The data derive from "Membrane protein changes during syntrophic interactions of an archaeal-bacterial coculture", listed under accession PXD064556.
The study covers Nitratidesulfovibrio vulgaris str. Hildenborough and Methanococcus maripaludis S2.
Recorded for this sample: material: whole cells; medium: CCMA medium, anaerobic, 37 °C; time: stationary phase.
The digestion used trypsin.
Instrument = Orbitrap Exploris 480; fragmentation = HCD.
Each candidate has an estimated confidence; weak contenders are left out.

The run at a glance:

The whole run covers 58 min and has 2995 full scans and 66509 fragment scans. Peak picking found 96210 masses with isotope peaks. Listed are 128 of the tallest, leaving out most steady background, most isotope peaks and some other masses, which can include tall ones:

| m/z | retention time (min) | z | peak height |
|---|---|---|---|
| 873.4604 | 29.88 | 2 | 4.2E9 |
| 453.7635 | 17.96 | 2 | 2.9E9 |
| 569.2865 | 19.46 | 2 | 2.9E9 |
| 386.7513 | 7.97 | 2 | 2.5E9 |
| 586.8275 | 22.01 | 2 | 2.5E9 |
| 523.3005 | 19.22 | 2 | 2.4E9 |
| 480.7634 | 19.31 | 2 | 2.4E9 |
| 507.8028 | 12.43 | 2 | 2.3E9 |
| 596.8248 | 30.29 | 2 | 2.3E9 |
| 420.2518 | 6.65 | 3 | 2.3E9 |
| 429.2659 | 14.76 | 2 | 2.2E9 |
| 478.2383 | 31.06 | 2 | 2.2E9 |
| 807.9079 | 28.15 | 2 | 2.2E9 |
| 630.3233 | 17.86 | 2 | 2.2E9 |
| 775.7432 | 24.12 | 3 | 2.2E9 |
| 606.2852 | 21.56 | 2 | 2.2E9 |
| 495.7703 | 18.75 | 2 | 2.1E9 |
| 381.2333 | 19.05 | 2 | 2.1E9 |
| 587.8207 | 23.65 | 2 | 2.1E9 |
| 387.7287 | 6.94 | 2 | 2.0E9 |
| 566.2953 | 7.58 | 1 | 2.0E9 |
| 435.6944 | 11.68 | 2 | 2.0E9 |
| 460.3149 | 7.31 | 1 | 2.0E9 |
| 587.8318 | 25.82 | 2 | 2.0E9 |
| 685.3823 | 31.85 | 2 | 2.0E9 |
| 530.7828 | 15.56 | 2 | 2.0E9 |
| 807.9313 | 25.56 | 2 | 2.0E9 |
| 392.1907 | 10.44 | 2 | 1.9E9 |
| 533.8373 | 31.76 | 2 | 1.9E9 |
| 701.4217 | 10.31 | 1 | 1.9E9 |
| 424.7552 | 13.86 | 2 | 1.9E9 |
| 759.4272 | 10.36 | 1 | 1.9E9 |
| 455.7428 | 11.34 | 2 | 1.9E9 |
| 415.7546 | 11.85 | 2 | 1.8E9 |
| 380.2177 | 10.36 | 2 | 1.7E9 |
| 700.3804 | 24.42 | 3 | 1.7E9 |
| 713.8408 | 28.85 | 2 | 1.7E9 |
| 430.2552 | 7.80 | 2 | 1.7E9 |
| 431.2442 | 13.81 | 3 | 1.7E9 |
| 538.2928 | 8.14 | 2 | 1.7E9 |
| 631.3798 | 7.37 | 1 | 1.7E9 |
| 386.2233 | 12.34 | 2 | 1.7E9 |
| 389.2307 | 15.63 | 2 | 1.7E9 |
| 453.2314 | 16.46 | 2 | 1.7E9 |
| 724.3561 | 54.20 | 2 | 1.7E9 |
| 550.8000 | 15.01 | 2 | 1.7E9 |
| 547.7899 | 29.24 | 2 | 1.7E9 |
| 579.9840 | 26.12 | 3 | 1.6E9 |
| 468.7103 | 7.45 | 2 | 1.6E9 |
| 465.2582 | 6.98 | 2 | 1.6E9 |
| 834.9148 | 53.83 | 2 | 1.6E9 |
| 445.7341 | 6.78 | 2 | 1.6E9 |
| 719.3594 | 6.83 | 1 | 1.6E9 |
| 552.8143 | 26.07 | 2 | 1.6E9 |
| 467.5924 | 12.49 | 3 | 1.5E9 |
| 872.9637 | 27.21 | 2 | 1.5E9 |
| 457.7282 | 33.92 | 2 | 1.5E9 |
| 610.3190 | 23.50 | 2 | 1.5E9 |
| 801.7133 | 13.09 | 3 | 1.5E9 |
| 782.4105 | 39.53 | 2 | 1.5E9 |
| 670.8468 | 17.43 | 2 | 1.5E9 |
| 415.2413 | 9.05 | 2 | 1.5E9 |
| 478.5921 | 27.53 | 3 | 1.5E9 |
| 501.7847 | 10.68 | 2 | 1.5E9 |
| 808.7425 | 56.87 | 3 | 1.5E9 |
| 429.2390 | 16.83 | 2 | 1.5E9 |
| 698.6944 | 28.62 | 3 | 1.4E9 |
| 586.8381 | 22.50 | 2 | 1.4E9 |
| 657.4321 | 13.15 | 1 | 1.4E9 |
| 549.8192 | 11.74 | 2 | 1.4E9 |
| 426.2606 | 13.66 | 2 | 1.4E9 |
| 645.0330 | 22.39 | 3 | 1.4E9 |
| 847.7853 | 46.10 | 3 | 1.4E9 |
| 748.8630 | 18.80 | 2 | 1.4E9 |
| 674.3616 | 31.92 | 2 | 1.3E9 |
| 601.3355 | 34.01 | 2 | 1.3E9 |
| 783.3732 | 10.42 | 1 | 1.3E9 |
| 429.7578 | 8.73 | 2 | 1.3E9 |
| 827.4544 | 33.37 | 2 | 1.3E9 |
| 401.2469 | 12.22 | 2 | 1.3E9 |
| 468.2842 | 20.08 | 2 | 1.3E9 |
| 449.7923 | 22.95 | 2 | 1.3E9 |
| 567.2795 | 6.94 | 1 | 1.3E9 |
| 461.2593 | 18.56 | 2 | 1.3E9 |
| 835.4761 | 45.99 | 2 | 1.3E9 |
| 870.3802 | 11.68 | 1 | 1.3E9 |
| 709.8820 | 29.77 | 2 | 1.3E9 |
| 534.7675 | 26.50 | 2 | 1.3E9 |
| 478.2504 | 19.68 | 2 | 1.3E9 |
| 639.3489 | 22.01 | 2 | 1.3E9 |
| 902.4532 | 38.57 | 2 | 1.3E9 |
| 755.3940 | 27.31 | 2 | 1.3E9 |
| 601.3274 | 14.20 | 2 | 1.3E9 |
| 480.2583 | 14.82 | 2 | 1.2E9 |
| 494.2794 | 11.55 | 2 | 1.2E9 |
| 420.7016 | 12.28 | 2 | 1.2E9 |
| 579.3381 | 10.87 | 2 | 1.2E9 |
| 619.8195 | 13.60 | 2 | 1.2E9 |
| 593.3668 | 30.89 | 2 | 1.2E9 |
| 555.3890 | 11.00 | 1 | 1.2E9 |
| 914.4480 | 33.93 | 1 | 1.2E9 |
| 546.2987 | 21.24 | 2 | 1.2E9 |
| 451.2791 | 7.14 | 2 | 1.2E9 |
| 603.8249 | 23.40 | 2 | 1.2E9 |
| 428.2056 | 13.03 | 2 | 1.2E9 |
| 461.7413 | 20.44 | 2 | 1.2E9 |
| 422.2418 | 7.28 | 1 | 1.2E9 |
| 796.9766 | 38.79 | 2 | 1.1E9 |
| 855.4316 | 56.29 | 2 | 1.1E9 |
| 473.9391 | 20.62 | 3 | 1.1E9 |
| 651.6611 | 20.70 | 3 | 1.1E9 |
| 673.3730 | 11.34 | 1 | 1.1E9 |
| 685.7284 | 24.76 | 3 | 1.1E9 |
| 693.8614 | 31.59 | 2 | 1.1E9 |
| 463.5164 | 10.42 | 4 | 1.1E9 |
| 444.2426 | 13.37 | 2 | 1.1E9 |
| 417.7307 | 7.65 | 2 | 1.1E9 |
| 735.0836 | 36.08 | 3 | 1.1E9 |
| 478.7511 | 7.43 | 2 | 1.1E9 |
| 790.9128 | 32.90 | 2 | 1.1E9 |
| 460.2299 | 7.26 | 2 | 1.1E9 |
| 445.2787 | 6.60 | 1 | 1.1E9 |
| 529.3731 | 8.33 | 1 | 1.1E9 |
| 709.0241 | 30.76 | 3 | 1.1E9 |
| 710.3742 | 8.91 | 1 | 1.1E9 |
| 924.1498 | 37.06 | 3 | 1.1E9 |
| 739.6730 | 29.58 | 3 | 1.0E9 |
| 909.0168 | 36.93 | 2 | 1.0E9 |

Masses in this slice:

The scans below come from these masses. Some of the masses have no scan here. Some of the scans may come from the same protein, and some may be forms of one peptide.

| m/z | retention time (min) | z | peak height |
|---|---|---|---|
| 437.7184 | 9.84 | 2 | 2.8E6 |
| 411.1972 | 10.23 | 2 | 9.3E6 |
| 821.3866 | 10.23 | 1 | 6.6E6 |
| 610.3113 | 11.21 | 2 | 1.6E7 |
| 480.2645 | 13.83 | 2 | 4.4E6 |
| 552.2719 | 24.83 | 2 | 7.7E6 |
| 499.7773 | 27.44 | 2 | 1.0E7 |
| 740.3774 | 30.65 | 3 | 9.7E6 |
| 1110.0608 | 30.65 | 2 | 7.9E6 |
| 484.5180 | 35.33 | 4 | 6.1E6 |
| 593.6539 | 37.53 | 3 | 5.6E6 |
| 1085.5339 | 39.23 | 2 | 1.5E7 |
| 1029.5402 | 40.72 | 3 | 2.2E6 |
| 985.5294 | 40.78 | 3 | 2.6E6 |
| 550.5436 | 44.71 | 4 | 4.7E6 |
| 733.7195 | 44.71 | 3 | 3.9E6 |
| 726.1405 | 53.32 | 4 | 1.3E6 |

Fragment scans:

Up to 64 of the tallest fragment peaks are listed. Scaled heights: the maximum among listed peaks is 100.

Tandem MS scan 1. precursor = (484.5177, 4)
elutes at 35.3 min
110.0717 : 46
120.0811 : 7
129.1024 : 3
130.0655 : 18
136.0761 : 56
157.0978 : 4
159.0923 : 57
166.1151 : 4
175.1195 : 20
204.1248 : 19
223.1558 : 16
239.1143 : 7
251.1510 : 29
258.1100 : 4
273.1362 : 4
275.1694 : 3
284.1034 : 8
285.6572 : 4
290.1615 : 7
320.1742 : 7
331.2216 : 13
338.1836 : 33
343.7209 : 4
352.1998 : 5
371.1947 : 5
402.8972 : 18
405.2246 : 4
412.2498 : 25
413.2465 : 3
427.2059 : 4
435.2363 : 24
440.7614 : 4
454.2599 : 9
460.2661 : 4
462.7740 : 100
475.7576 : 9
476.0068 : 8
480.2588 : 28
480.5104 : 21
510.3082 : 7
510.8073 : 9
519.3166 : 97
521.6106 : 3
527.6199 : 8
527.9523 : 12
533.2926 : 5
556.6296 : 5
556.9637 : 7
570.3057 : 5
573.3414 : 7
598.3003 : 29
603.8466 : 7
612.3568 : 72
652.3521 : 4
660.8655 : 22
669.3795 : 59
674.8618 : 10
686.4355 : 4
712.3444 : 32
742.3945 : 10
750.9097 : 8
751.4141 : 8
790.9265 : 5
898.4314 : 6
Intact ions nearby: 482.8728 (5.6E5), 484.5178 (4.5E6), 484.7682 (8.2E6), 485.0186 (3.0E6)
Peptide call: HLSPYNWLTHIIERR (99%)
Source protein: Glycosyl transferase, group 1 family protein (DVU_2635, Q728G8, Nitratidesulfovibrio vulgaris)
Ions assigned: 175.1195 y1, 331.2216 y2, 166.1151 y2^2, 460.2661 y3, 686.4355 y5, 343.7209 y5^2, 412.2498 y6^2, 275.1694 y6^3, 462.7740 y7^2, 519.3166 y8^2, 612.3568 y9^2, 669.3795 y10^2, 750.9097 y11^2, 533.2926 y12^3, 251.1510 b2, 338.1836 b3, 435.2363 b4, 598.3003 b5, 712.3444 b6, 898.4314 b7, 454.2599 y7-17^2, 510.3082 y8-18^2, 510.8073 y8-17^2, 603.8466 y9-17^2, 660.8655 y10-17^2, 742.3945 y11-17^2, 790.9265 y12-17^2, 320.1742 b3-18, 223.1558 a2, 570.3057 a5, 480.2588 precursor-17^4, 239.1143 int TH, 352.1998 int LTH, 110.0717 imm H, 136.0761 imm Y, 159.0923 imm W, 480.5104 precursor-17^4 M+1, 751.4141 y11^2 M+1

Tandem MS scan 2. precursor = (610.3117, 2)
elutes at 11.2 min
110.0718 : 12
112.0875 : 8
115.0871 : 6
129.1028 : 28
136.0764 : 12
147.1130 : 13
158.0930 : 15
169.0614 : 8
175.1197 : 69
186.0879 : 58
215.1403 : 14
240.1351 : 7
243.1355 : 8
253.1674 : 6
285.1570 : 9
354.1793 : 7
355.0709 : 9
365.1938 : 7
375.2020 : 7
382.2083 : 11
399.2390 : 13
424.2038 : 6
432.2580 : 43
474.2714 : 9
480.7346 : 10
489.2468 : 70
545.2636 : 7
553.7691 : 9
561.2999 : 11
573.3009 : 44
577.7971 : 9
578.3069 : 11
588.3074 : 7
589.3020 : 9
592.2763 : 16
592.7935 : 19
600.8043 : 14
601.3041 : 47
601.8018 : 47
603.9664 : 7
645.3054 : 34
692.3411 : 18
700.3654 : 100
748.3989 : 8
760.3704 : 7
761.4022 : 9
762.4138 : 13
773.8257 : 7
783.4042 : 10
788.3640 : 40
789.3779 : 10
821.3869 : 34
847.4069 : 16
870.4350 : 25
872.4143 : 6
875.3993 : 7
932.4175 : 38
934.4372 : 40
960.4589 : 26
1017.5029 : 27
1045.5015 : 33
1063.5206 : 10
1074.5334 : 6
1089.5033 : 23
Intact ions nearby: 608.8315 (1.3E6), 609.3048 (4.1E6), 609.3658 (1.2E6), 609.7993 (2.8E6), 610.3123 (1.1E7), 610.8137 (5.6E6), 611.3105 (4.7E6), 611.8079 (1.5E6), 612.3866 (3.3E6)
Peptide call: IEREMESGIR (99%)
Source protein: Glycosyl transferase, group 1 family protein (DVU_2635, Q728G8, Nitratidesulfovibrio vulgaris)
Ions assigned: 175.1197 y1, 432.2580 y4, 561.2999 y5, 692.3411 y6, 821.3869 y7, 489.2468 y8^2, 553.7691 y9^2, 243.1355 b2, 399.2390 b3, 788.3640 b6, 875.3993 b7, 932.4175 b8, 1045.5015 b9, 158.0930 y1-17, 960.4589 y8-17, 480.7346 y8-17^2, 1089.5033 y9-17, 382.2083 b3-17, 215.1403 a2, 760.3704 a6, 847.4069 a7, 1017.5029 a9, 601.3041 precursor-18^2, 601.8018 precursor-17^2, 112.0875 imm R-17

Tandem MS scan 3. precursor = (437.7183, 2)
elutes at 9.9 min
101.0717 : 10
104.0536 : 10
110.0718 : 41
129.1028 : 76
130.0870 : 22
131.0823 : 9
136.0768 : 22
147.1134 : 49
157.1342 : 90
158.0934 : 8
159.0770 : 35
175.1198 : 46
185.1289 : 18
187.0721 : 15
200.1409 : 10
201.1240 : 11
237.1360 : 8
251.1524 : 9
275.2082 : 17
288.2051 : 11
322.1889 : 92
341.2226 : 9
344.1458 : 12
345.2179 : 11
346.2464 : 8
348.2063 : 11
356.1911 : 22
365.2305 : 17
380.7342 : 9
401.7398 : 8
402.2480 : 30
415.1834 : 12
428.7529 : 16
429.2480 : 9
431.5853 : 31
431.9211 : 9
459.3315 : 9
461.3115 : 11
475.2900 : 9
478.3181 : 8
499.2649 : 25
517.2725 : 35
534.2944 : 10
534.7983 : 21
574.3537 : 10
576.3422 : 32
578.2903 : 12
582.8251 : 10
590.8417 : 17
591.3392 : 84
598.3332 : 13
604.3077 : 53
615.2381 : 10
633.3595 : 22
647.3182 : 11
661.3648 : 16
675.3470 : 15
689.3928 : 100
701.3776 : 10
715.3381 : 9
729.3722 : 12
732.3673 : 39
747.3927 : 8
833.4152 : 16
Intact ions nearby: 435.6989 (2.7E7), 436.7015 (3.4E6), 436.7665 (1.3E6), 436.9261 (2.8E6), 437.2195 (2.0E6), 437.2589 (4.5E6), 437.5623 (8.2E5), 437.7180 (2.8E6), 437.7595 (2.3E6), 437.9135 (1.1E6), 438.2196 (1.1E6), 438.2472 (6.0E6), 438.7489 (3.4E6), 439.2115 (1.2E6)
Peptide call: unknown
Part of the spectrum fits: KVHITGASDNLR [z=3] - 175.1198 y1, 288.2051 y2, 365.2305 b3, 402.2480 y3, 517.2725 y4, 604.3077 y5, 675.3470 y6, 732.3673 y7, 833.4152 y8

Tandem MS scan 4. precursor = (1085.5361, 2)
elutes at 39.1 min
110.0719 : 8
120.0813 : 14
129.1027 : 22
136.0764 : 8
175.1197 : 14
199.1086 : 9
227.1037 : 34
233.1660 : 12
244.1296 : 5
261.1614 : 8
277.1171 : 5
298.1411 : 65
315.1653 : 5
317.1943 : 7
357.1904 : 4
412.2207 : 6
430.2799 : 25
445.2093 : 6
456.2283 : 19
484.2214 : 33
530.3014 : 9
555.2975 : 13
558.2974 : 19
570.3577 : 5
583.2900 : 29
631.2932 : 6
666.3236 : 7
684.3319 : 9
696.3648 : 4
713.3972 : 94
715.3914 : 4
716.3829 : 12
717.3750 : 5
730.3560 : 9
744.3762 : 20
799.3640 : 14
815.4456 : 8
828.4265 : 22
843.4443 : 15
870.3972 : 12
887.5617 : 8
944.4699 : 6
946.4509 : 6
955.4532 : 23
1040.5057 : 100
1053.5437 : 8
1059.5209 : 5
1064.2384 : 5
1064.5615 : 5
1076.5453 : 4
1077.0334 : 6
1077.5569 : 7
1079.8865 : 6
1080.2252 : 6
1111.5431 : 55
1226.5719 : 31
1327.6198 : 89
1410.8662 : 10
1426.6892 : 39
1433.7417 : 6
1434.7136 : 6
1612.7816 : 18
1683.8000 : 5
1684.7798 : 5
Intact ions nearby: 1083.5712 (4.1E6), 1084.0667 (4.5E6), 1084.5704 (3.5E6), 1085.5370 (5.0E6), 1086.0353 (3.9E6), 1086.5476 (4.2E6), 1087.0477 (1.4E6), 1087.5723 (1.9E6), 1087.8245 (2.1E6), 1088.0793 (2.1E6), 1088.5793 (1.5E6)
Peptide call: FLPEAWVTDAPDDPADLAAR (99%)
Source protein: Glycosyl transferase, group 1 family protein (DVU_2635, Q728G8, Nitratidesulfovibrio vulgaris)
Ions assigned: 175.1197 y1, 317.1943 y3, 430.2799 y4, 713.3972 y7, 828.4265 y8, 1040.5057 y10, 1111.5431 y11, 1226.5719 y12, 1327.6198 y13, 1426.6892 y14, 1612.7816 y15, 1683.8000 y16, 955.4532 y18^2, 261.1614 b2, 558.2974 b5, 744.3762 b6, 843.4443 b7, 1059.5209 b9, 696.3648 y7-17, 946.4509 y18-18^2, 233.1660 a2, 530.3014 a5, 716.3829 a6, 815.4456 a7, 199.1086 int PE-28, 227.1037 int PE, 298.1411 int PEA, 484.2214 int PEAW, 583.2900 int PEAWV, 120.0813 imm F

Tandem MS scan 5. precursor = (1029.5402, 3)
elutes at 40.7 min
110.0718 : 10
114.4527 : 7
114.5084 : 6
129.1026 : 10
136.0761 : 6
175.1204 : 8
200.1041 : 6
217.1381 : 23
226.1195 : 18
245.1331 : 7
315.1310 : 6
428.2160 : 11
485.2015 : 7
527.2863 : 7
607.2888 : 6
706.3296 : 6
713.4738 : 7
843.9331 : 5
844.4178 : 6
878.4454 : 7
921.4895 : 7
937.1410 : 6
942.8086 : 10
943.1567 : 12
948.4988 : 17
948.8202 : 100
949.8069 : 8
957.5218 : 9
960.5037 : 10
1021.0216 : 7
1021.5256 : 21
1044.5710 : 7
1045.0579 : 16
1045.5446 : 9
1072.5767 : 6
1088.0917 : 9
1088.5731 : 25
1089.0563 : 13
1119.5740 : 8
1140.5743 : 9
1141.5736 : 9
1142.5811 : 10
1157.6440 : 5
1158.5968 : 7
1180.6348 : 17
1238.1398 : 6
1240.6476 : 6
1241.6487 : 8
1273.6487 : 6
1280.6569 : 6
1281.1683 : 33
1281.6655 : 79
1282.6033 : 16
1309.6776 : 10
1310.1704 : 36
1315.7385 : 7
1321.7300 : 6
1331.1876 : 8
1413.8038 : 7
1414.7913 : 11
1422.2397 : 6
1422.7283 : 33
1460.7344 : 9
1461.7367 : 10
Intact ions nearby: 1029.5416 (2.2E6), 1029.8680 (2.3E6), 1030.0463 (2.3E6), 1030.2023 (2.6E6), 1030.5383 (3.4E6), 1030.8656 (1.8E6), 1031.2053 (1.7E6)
Peptide call: not identified

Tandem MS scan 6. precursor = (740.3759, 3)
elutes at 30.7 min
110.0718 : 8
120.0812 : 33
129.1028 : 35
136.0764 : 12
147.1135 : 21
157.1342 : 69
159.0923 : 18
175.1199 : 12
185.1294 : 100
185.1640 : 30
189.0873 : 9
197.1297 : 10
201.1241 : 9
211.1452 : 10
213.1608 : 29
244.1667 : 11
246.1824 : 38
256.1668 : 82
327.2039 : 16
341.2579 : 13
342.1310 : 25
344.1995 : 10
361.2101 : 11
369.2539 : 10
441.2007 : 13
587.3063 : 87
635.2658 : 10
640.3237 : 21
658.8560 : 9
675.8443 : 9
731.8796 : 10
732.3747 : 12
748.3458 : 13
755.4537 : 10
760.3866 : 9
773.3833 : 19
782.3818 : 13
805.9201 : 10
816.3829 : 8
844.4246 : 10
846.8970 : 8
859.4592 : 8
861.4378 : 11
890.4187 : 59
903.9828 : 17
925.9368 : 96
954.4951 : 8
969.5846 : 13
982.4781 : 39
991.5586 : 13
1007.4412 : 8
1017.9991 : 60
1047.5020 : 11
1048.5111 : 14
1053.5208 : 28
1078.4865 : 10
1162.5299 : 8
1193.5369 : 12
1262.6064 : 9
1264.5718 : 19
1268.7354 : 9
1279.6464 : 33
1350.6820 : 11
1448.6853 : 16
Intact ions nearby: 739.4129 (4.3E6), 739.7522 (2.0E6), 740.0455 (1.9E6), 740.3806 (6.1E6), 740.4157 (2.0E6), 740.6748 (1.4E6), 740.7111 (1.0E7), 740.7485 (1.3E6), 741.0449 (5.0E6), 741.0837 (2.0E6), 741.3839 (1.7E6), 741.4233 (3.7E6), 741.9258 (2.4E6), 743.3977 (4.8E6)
Peptide call: LAALASEERTEGFAWPEDVK (99%)
Source protein: Glycosyl transferase, group 1 family protein (DVU_2635, Q728G8, Nitratidesulfovibrio vulgaris)
Ions assigned: 147.1135 y1, 246.1824 y2, 361.2101 y3, 587.3063 y5, 773.3833 y6, 844.4246 y7, 1048.5111 y9, 782.3818 y13^2, 846.8970 y14^2, 890.4187 y15^2, 925.9368 y16^2, 982.4781 y17^2, 1017.9991 y18^2, 1053.5208 y19^2, 185.1294 b2, 256.1668 b3, 369.2539 b4, 129.1028 y1-18, 157.1342 a2, 341.2579 a4, 327.2039 int AALA, 342.1310 int PED, 441.2007 int PEDV, 120.0812 imm F, 159.0923 imm W
Likely also present: IGFDGELIDTDER [z=2] - 175.1199 y1, 635.2658 y5, 748.3458 y6, 861.4378 y7, 1047.5020 y9, 1162.5299 y10

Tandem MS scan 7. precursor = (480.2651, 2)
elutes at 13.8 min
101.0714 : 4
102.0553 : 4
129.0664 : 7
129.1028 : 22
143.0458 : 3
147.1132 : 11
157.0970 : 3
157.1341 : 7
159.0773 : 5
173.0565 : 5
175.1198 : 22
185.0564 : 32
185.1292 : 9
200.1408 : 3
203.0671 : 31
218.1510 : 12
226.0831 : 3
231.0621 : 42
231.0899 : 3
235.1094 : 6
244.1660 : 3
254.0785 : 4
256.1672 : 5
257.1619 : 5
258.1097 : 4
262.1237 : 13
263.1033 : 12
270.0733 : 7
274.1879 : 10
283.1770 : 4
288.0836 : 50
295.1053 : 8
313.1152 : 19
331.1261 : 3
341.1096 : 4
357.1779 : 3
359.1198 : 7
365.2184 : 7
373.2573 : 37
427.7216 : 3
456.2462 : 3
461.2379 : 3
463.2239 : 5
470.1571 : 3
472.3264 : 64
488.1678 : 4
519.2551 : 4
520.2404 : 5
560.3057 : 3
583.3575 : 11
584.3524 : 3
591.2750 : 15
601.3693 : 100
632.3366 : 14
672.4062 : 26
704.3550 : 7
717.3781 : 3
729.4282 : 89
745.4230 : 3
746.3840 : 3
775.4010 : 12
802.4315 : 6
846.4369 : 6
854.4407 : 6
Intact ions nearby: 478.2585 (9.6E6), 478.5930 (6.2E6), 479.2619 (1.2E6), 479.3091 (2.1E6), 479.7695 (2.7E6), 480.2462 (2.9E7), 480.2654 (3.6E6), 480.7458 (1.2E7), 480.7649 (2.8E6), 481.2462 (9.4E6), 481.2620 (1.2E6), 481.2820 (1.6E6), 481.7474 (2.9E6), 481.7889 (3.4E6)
Peptide call: LAALASEER (90%)
Source protein: Glycosyl transferase, group 1 family protein (DVU_2635, Q728G8, Nitratidesulfovibrio vulgaris)
Ions assigned: 175.1198 y1, 520.2404 y4, 591.2750 y5, 704.3550 y6, 775.4010 y7, 846.4369 y8, 185.1292 b2, 256.1672 b3, 157.1341 a2, 102.0553 imm E
Likely also present: DDGAEVVVR [z=2] - 231.0621 b2, 274.1879 y2, 288.0836 b3, 359.1198 b4, 373.2573 y3, 472.3264 y4, 488.1678 b5, 601.3693 y5, 672.4062 y6, 729.4282 y7

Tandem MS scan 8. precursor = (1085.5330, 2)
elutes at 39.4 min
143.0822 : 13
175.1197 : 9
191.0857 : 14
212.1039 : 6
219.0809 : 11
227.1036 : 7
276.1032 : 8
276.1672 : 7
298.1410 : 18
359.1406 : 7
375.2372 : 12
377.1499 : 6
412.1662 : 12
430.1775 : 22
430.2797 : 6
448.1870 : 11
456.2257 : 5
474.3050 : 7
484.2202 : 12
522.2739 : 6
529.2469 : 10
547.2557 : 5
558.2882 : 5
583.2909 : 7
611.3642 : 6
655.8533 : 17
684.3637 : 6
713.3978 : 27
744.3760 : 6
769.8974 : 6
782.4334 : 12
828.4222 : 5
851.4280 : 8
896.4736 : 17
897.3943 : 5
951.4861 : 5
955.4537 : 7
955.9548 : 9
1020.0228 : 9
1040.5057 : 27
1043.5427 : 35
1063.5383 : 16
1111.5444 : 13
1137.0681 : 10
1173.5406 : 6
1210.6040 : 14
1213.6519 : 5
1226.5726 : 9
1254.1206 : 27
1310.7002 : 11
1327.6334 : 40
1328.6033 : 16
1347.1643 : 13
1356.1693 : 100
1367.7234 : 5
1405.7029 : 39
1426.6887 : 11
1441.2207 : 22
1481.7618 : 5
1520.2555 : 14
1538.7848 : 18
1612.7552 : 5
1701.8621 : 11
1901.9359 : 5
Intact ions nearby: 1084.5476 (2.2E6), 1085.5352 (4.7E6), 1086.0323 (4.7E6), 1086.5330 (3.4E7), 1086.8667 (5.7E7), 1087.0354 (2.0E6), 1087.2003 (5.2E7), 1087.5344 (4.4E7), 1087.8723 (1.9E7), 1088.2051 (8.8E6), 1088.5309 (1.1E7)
The same precursor as scan 4 and at about the same time. The peaks in common include scan 4's y7, y8, y10, y11, y12, y14, y15 and y18^2.
Peptide call: FLPEAWVTDAPDDPADLAAR (99%)
Source protein: Glycosyl transferase, group 1 family protein (DVU_2635, Q728G8, Nitratidesulfovibrio vulgaris)
Ions assigned: 175.1197 y1, 430.2797 y4, 713.3978 y7, 828.4222 y8, 1040.5057 y10, 1111.5444 y11, 1226.5726 y12, 1426.6887 y14, 1612.7552 y15, 955.4537 y18^2, 744.3760 b6, 298.1410 int PEA, 484.2202 int PEAW, 583.2909 int PEAWV, 955.9548 y18^2 M+1
Likely also present: SMGTAVGFSFFSHSIYGGGGPGIFNGNHVVTR [z=3] - 219.0809 b2, 276.1032 b3, 276.1672 y2, 375.2372 y3, 377.1499 b4, 448.1870 b5, 474.3050 y4, 547.2557 b6, 611.3642 y5, 782.4334 y7, 896.4736 y8, 1043.5427 y9, 1213.6519 y11, 1310.7002 y12, 1367.7234 y13, 1481.7618 y15, 1538.7848 y16, 1701.8621 y17

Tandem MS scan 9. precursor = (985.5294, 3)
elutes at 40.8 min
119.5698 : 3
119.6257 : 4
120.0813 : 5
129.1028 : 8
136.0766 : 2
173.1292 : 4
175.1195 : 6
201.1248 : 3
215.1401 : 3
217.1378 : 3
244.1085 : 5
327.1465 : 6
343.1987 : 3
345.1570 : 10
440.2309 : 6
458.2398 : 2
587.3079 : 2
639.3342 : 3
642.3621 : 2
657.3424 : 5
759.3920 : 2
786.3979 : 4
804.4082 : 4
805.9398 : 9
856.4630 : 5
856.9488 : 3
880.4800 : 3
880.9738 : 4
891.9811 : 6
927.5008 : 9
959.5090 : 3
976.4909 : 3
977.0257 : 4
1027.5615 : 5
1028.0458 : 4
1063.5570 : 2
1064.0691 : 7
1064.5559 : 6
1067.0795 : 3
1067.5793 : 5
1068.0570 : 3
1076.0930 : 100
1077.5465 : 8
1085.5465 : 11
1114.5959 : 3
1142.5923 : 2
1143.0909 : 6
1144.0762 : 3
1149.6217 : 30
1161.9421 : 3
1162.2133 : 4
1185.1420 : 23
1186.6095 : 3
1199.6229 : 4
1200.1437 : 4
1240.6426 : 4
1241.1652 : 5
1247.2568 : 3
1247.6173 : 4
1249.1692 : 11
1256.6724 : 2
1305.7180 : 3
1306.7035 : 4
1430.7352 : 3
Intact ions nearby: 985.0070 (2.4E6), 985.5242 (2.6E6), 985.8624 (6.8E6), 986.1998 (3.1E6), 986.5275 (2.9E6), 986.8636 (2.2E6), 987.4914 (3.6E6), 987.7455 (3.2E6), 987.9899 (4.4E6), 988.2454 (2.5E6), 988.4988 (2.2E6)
Peptide call: GWTLQAFPSLAATPPEVIYNRPQLER (99%)
Source protein: Glycosyl transferase, group 1 family protein (DVU_2635, Q728G8, Nitratidesulfovibrio vulgaris)
Ions assigned: 175.1195 y1, 642.3621 y5, 805.9398 y13^2, 856.4630 y14^2, 891.9811 y15^2, 927.5008 y16^2, 1027.5615 y18^2, 1076.0930 y19^2, 1149.6217 y20^2, 1185.1420 y21^2, 1249.1692 y22^2, 1305.7180 y23^2, 244.1085 b2, 345.1570 b3, 458.2398 b4, 657.3424 b6, 804.4082 b7, 1067.0795 y19-18^2, 1067.5793 y19-17^2, 1240.6426 y22-17^2, 327.1465 b3-18, 440.2309 b4-18, 639.3342 b6-18, 786.3979 b7-18, 173.1292 int SL-28, 201.1248 int SL, 215.1401 int TL, 343.1987 int TLQ, 120.0813 imm F, 136.0766 imm Y

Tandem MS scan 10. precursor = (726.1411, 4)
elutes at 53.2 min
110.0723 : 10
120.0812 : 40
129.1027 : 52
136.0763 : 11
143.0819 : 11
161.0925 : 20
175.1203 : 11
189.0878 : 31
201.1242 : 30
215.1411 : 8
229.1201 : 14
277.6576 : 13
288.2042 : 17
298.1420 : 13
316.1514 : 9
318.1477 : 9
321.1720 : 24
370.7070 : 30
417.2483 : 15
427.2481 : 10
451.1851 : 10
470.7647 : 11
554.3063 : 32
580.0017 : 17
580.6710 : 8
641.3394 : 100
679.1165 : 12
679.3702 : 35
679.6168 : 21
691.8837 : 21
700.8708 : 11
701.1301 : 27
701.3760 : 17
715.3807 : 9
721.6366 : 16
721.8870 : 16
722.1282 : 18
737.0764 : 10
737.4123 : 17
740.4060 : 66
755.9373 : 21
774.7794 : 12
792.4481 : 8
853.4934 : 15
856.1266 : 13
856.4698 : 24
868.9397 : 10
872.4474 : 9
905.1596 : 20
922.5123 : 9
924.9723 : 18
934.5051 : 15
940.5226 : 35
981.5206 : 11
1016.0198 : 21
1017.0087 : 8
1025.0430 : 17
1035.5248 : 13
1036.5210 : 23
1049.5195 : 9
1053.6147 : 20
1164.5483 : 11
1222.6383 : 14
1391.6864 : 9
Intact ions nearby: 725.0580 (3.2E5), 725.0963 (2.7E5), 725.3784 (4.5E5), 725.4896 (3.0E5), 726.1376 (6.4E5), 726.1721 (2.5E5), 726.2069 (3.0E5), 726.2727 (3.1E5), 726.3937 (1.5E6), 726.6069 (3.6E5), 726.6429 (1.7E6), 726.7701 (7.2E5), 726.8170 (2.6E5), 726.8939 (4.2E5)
Peptide call: TSFDELKEVDNLKSEILSIVSHELR (99%)
Source protein: histidine kinase (MMP1120, Q6LY71, Methanococcus maripaludis)
Ions assigned: 175.1203 y1, 288.2042 y2, 417.2483 y3, 554.3063 y4, 277.6576 y4^2, 641.3394 y5, 321.1720 y5^2, 740.4060 y6, 370.7070 y6^2, 853.4934 y7, 427.2481 y7^2, 940.5226 y8, 470.7647 y8^2, 1053.6147 y9, 691.8837 y12^2, 755.9373 y13^2, 580.0017 y15^3, 737.0764 y19^3, 774.7794 y20^3, 856.1266 y22^3, 905.1596 y23^3, 679.1165 y23^4, 189.0878 b2, 451.1851 b4, 1049.5195 b9, 1164.5483 b10, 1391.6864 b12, 924.9723 b16^2, 981.5206 b17^2, 1025.0430 b18^2, 922.5123 y8-18, 318.1477 b3-18, 1016.0198 b18-18^2, 161.0925 a2, 721.6366 precursor-18^4, 721.8870 precursor-17^4, 201.1242 int LS, 229.1201 int EV, 110.0723 imm H, 120.0812 imm F, 679.3702 y23^4 M+1, 679.6168 y23^4 M+2, 737.4123 y19^3 M+1

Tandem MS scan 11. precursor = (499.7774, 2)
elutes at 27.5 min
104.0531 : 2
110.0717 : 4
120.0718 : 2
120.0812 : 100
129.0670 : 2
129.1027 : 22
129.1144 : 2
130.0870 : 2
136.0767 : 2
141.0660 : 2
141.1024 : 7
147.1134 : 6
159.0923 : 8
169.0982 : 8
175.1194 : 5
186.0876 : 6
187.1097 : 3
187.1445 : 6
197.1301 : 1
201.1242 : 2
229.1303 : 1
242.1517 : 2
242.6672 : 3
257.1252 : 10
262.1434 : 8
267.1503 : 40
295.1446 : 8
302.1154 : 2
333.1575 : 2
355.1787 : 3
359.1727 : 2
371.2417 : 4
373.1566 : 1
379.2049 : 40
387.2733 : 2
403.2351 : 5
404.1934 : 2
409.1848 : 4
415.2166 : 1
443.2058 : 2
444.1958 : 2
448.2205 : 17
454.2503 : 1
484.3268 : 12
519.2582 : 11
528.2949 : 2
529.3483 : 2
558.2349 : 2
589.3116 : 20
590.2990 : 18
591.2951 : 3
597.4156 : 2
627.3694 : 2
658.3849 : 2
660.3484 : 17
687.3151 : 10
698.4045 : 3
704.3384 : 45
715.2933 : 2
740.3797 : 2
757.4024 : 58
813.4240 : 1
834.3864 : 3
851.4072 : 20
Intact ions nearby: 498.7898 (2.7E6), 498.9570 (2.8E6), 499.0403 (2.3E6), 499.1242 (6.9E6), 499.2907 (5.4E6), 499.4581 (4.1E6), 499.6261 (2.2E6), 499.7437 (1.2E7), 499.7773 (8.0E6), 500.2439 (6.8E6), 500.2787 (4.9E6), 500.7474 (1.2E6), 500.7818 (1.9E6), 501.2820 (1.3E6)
Peptide call: AGIPAWVER (99%)
Source protein: Glycosyl transferase, group 1 family protein (DVU_2635, Q728G8, Nitratidesulfovibrio vulgaris)
Ions assigned: 175.1194 y1, 403.2351 y3, 589.3116 y4, 660.3484 y5, 757.4024 y6, 379.2049 y6^2, 129.0670 b2, 242.1517 b3, 740.3797 y6-17, 355.1787 int PAW, 454.2503 int PAWV, 129.1144 imm R, 159.0923 imm W

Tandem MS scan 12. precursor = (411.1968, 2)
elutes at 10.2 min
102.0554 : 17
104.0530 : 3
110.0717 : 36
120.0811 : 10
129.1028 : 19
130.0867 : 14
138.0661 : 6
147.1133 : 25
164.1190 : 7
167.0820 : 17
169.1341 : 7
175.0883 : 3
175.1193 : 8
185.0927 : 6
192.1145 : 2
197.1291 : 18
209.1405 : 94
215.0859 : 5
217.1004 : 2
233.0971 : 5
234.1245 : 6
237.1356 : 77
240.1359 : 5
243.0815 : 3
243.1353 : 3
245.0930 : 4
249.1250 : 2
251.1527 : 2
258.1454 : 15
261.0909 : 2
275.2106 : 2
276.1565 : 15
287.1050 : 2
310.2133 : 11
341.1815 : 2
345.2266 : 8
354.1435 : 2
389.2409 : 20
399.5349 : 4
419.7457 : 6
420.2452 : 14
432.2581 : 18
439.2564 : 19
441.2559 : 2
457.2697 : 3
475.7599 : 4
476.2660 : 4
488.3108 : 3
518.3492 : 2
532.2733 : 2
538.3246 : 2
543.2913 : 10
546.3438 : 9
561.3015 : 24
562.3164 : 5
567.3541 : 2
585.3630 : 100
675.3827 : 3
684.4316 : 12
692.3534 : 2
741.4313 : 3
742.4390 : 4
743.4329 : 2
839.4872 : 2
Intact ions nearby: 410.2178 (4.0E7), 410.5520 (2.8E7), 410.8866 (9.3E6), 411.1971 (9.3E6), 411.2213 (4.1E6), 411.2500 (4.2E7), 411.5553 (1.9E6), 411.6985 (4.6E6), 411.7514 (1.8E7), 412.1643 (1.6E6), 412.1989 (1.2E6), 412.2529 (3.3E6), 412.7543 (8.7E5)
Compared with scan 2, the neutral mass is about 398.23 Da lighter. The peaks in common include that scan's y1, y4 and y5.
Peptide call: EMESGIR (90%)
Source protein: Glycosyl transferase, group 1 family protein (DVU_2635, Q728G8, Nitratidesulfovibrio vulgaris)
Ions assigned: 175.1193 y1, 345.2266 y3, 432.2581 y4, 561.3015 y5, 261.0909 b2, 543.2913 y5-18, 243.0815 b2-18, 102.0554 a1, 233.0971 a2, 104.0530 imm M
Likely also present: HVPVIEK [z=2] - 147.1133 y1, 237.1356 b2, 276.1565 y2, 389.2409 y3, 488.3108 y4, 546.3438 b5, 585.3630 y5, 675.3827 b6, 684.4316 y6

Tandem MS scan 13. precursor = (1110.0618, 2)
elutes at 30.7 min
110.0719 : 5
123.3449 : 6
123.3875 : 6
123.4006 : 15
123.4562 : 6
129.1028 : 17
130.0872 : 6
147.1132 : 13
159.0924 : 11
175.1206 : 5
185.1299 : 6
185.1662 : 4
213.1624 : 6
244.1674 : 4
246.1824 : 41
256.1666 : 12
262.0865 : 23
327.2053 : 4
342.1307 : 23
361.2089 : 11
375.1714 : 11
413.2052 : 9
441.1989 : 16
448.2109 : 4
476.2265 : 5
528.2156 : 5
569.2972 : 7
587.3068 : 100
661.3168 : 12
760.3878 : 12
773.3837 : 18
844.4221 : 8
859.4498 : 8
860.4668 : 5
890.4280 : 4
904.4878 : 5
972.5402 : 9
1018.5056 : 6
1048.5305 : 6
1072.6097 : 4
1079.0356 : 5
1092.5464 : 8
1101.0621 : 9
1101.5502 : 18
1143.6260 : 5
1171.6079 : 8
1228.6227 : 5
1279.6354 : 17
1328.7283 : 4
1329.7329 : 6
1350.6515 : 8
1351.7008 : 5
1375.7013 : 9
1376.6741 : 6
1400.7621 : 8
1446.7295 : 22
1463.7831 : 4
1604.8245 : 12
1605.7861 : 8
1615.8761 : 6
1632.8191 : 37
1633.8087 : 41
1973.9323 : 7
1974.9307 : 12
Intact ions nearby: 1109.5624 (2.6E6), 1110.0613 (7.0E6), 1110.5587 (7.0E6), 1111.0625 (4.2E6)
The same neutral mass as scan 6, at another charge and at about the same time. Recurring here: scan 6's y1, y2, y3, y5, y6, y7, y9 and y15^2.
Peptide call: LAALASEERTEGFAWPEDVK (99%)
Source protein: Glycosyl transferase, group 1 family protein (DVU_2635, Q728G8, Nitratidesulfovibrio vulgaris)
Ions assigned: 147.1132 y1, 246.1824 y2, 361.2089 y3, 587.3068 y5, 773.3837 y6, 844.4221 y7, 1048.5305 y9, 890.4280 y15^2, 185.1299 b2, 256.1666 b3, 1171.6079 b11, 1228.6227 b12, 1375.7013 b13, 1446.7295 b14, 1632.8191 b15, 1973.9323 b18, 129.1028 y1-18, 130.0872 y1-17, 569.2972 y5-18, 1604.8245 a15, 1101.0621 precursor-18^2, 1101.5502 precursor-17^2, 327.2053 int AALA, 342.1307 int PED, 441.1989 int PEDV, 528.2156 int WPED, 159.0924 imm W, 1633.8087 b15 M+1, 1974.9307 b18 M+1

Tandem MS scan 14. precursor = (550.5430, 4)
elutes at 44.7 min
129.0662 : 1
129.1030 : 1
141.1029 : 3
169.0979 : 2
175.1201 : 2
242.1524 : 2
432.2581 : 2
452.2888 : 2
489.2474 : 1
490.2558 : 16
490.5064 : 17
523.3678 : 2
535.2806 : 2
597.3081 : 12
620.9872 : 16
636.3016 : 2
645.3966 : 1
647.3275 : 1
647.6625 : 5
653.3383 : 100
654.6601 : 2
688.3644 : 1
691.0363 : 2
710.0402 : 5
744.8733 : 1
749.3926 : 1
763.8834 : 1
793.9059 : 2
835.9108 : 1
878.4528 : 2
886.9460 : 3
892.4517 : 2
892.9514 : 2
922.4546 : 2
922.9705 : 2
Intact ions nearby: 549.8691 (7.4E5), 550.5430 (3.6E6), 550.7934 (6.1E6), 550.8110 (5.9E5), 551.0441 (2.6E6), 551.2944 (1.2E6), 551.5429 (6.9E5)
Relative to scan 2, this peptide measures about 979.53 Da heavier. Recurring here: scan 2's y1, y4 and y8^2.
Peptide call: AGIPAWVERIEREMESGIR (99%)
Source protein: Glycosyl transferase, group 1 family protein (DVU_2635, Q728G8, Nitratidesulfovibrio vulgaris)
Ions assigned: 175.1201 y1, 432.2581 y4, 489.2474 y8^2, 688.3644 y11^2, 535.2806 y13^3, 597.3081 y14^3, 620.9872 y15^3, 653.3383 y16^3, 490.2558 y16^4, 691.0363 y17^3, 710.0402 y18^3, 129.0662 b2, 242.1524 b3, 793.9059 y13-17^2, 886.9460 y14-17^2, 141.1029 int PA-28, 169.0979 int PA, 490.5064 y16^4 M+1

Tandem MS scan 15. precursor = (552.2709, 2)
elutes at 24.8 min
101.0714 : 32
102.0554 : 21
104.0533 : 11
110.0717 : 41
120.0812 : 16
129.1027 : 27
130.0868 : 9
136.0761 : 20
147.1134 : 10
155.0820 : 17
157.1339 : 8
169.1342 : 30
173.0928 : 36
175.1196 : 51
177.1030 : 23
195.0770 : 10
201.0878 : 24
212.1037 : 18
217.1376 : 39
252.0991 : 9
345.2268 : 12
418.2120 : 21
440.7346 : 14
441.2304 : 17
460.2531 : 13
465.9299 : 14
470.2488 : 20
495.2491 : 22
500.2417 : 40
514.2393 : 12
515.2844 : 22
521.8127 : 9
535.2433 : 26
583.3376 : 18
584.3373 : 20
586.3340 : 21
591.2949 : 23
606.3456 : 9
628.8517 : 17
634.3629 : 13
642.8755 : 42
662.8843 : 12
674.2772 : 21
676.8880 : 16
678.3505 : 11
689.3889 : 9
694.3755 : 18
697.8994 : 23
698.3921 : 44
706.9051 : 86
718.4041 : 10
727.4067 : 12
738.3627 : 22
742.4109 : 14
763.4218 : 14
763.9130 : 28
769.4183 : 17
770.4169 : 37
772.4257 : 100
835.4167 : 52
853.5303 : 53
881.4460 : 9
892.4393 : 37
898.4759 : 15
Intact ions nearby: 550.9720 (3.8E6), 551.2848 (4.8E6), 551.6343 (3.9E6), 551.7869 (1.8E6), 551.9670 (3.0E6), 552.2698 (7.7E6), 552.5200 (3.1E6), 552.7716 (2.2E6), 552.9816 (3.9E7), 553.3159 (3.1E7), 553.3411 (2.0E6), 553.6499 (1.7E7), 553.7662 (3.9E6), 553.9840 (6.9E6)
Peptide call: NPGPFMDVAR (99%)
Source protein: Glycosyl transferase, group 1 family protein (DVU_2635, Q728G8, Nitratidesulfovibrio vulgaris)
Ions assigned: 175.1196 y1, 345.2268 y3, 460.2531 y4, 591.2949 y5, 738.3627 y6, 835.4167 y7, 418.2120 y7^2, 892.4393 y8, 495.2491 y9^2, 212.1037 b2, 195.0770 b2-17, 252.0991 b3-17, 104.0533 imm M, 120.0812 imm F

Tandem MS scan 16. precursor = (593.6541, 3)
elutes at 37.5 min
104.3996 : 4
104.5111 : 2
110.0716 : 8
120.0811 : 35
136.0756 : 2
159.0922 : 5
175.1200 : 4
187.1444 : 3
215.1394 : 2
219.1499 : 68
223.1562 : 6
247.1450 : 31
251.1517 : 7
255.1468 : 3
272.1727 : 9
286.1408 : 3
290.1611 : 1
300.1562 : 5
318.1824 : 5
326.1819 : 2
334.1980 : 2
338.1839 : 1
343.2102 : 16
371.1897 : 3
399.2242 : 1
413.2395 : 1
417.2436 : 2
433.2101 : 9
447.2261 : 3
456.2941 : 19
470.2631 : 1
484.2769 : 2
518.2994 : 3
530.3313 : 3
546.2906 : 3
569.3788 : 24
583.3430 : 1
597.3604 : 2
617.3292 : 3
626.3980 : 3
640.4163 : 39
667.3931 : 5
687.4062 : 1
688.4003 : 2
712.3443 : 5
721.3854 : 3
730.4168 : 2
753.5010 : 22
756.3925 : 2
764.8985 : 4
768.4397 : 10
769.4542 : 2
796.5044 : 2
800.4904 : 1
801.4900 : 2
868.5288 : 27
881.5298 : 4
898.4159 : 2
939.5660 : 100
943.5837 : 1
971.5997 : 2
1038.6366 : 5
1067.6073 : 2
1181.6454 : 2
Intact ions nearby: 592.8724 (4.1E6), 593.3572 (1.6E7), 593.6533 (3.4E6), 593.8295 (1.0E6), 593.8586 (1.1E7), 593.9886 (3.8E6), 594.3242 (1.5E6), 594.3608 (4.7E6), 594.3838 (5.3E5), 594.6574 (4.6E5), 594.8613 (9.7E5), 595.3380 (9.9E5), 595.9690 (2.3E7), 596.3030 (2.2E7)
Against scan 1, the neutral mass is about 156.10 Da lighter. The peaks in common include that scan's b2, b3, b6, b7 and y1. Moved by the same mass, divided by the ion's charge: scan 1's y5 to 530.3313 (y4 here), y6^2 to 334.1980 (y5^2 here).
Peptide call: HLSPYNWLTHIIER (90%)
Source protein: Glycosyl transferase, group 1 family protein (DVU_2635, Q728G8, Nitratidesulfovibrio vulgaris)
Ions assigned: 175.1200 y1, 417.2436 y3, 530.3313 y4, 667.3931 y5, 334.1980 y5^2, 768.4397 y6, 881.5298 y7, 1067.6073 y8, 1181.6454 y9, 721.3854 y11^2, 764.8985 y12^2, 251.1517 b2, 338.1839 b3, 712.3443 b6, 898.4159 b7, 756.3925 y12-17^2, 223.1562 a2, 110.0716 imm H, 136.0756 imm Y, 159.0922 imm W
Likely also present: FVADLALLAPR [z=2] - 247.1450 b2, 272.1727 y2, 318.1824 b3, 343.2102 y3, 433.2101 b4, 456.2941 y4, 546.2906 b5, 569.3788 y5, 617.3292 b6, 640.4163 y6, 730.4168 b7, 753.5010 y7, 868.5288 y8, 939.5660 y9, 1038.6366 y10

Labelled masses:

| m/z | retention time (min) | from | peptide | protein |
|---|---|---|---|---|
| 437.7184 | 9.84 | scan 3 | not assigned | - |
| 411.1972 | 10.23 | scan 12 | EMESGIR | Glycosyl transferase, group 1 family protein (Q728G8) |
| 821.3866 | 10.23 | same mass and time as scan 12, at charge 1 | EMESGIR | Glycosyl transferase, group 1 family protein (Q728G8) |
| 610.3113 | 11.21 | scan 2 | IEREMESGIR | Glycosyl transferase, group 1 family protein (Q728G8) |
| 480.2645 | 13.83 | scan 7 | LAALASEER | Glycosyl transferase, group 1 family protein (Q728G8) |
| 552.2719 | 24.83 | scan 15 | NPGPFMDVAR | Glycosyl transferase, group 1 family protein (Q728G8) |
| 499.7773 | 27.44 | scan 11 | AGIPAWVER | Glycosyl transferase, group 1 family protein (Q728G8) |
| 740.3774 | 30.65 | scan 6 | LAALASEERTEGFAWPEDVK | Glycosyl transferase, group 1 family protein (Q728G8) |
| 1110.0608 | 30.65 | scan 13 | LAALASEERTEGFAWPEDVK | Glycosyl transferase, group 1 family protein (Q728G8) |
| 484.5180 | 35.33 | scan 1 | HLSPYNWLTHIIERR | Glycosyl transferase, group 1 family protein (Q728G8) |
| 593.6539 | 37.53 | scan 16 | HLSPYNWLTHIIER | Glycosyl transferase, group 1 family protein (Q728G8) |
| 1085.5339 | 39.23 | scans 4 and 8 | FLPEAWVTDAPDDPADLAAR | Glycosyl transferase, group 1 family protein (Q728G8) |
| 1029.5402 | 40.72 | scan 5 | not assigned | - |
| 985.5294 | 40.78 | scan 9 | GWTLQAFPSLAATPPEVIYNRPQLER | Glycosyl transferase, group 1 family protein (Q728G8) |
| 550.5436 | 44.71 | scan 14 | AGIPAWVERIEREMESGIR | Glycosyl transferase, group 1 family protein (Q728G8) |
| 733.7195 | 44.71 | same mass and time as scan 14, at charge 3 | AGIPAWVERIEREMESGIR | Glycosyl transferase, group 1 family protein (Q728G8) |
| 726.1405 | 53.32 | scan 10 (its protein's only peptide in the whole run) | TSFDELKEVDNLKSEILSIVSHELR | histidine kinase (Q6LY71) (rests on one peptide) |

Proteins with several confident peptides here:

- Scans 1, 2, 4, 6, 7, 8, 9, 11, 12, 13, 14, 15 and 16: 11 peptides of Glycosyl transferase, group 1 family protein (DVU_2635, Q728G8, Nitratidesulfovibrio vulgaris). These scans cover residues 131-145, 162-187, 247-256 and 317-375 of its 377 residues.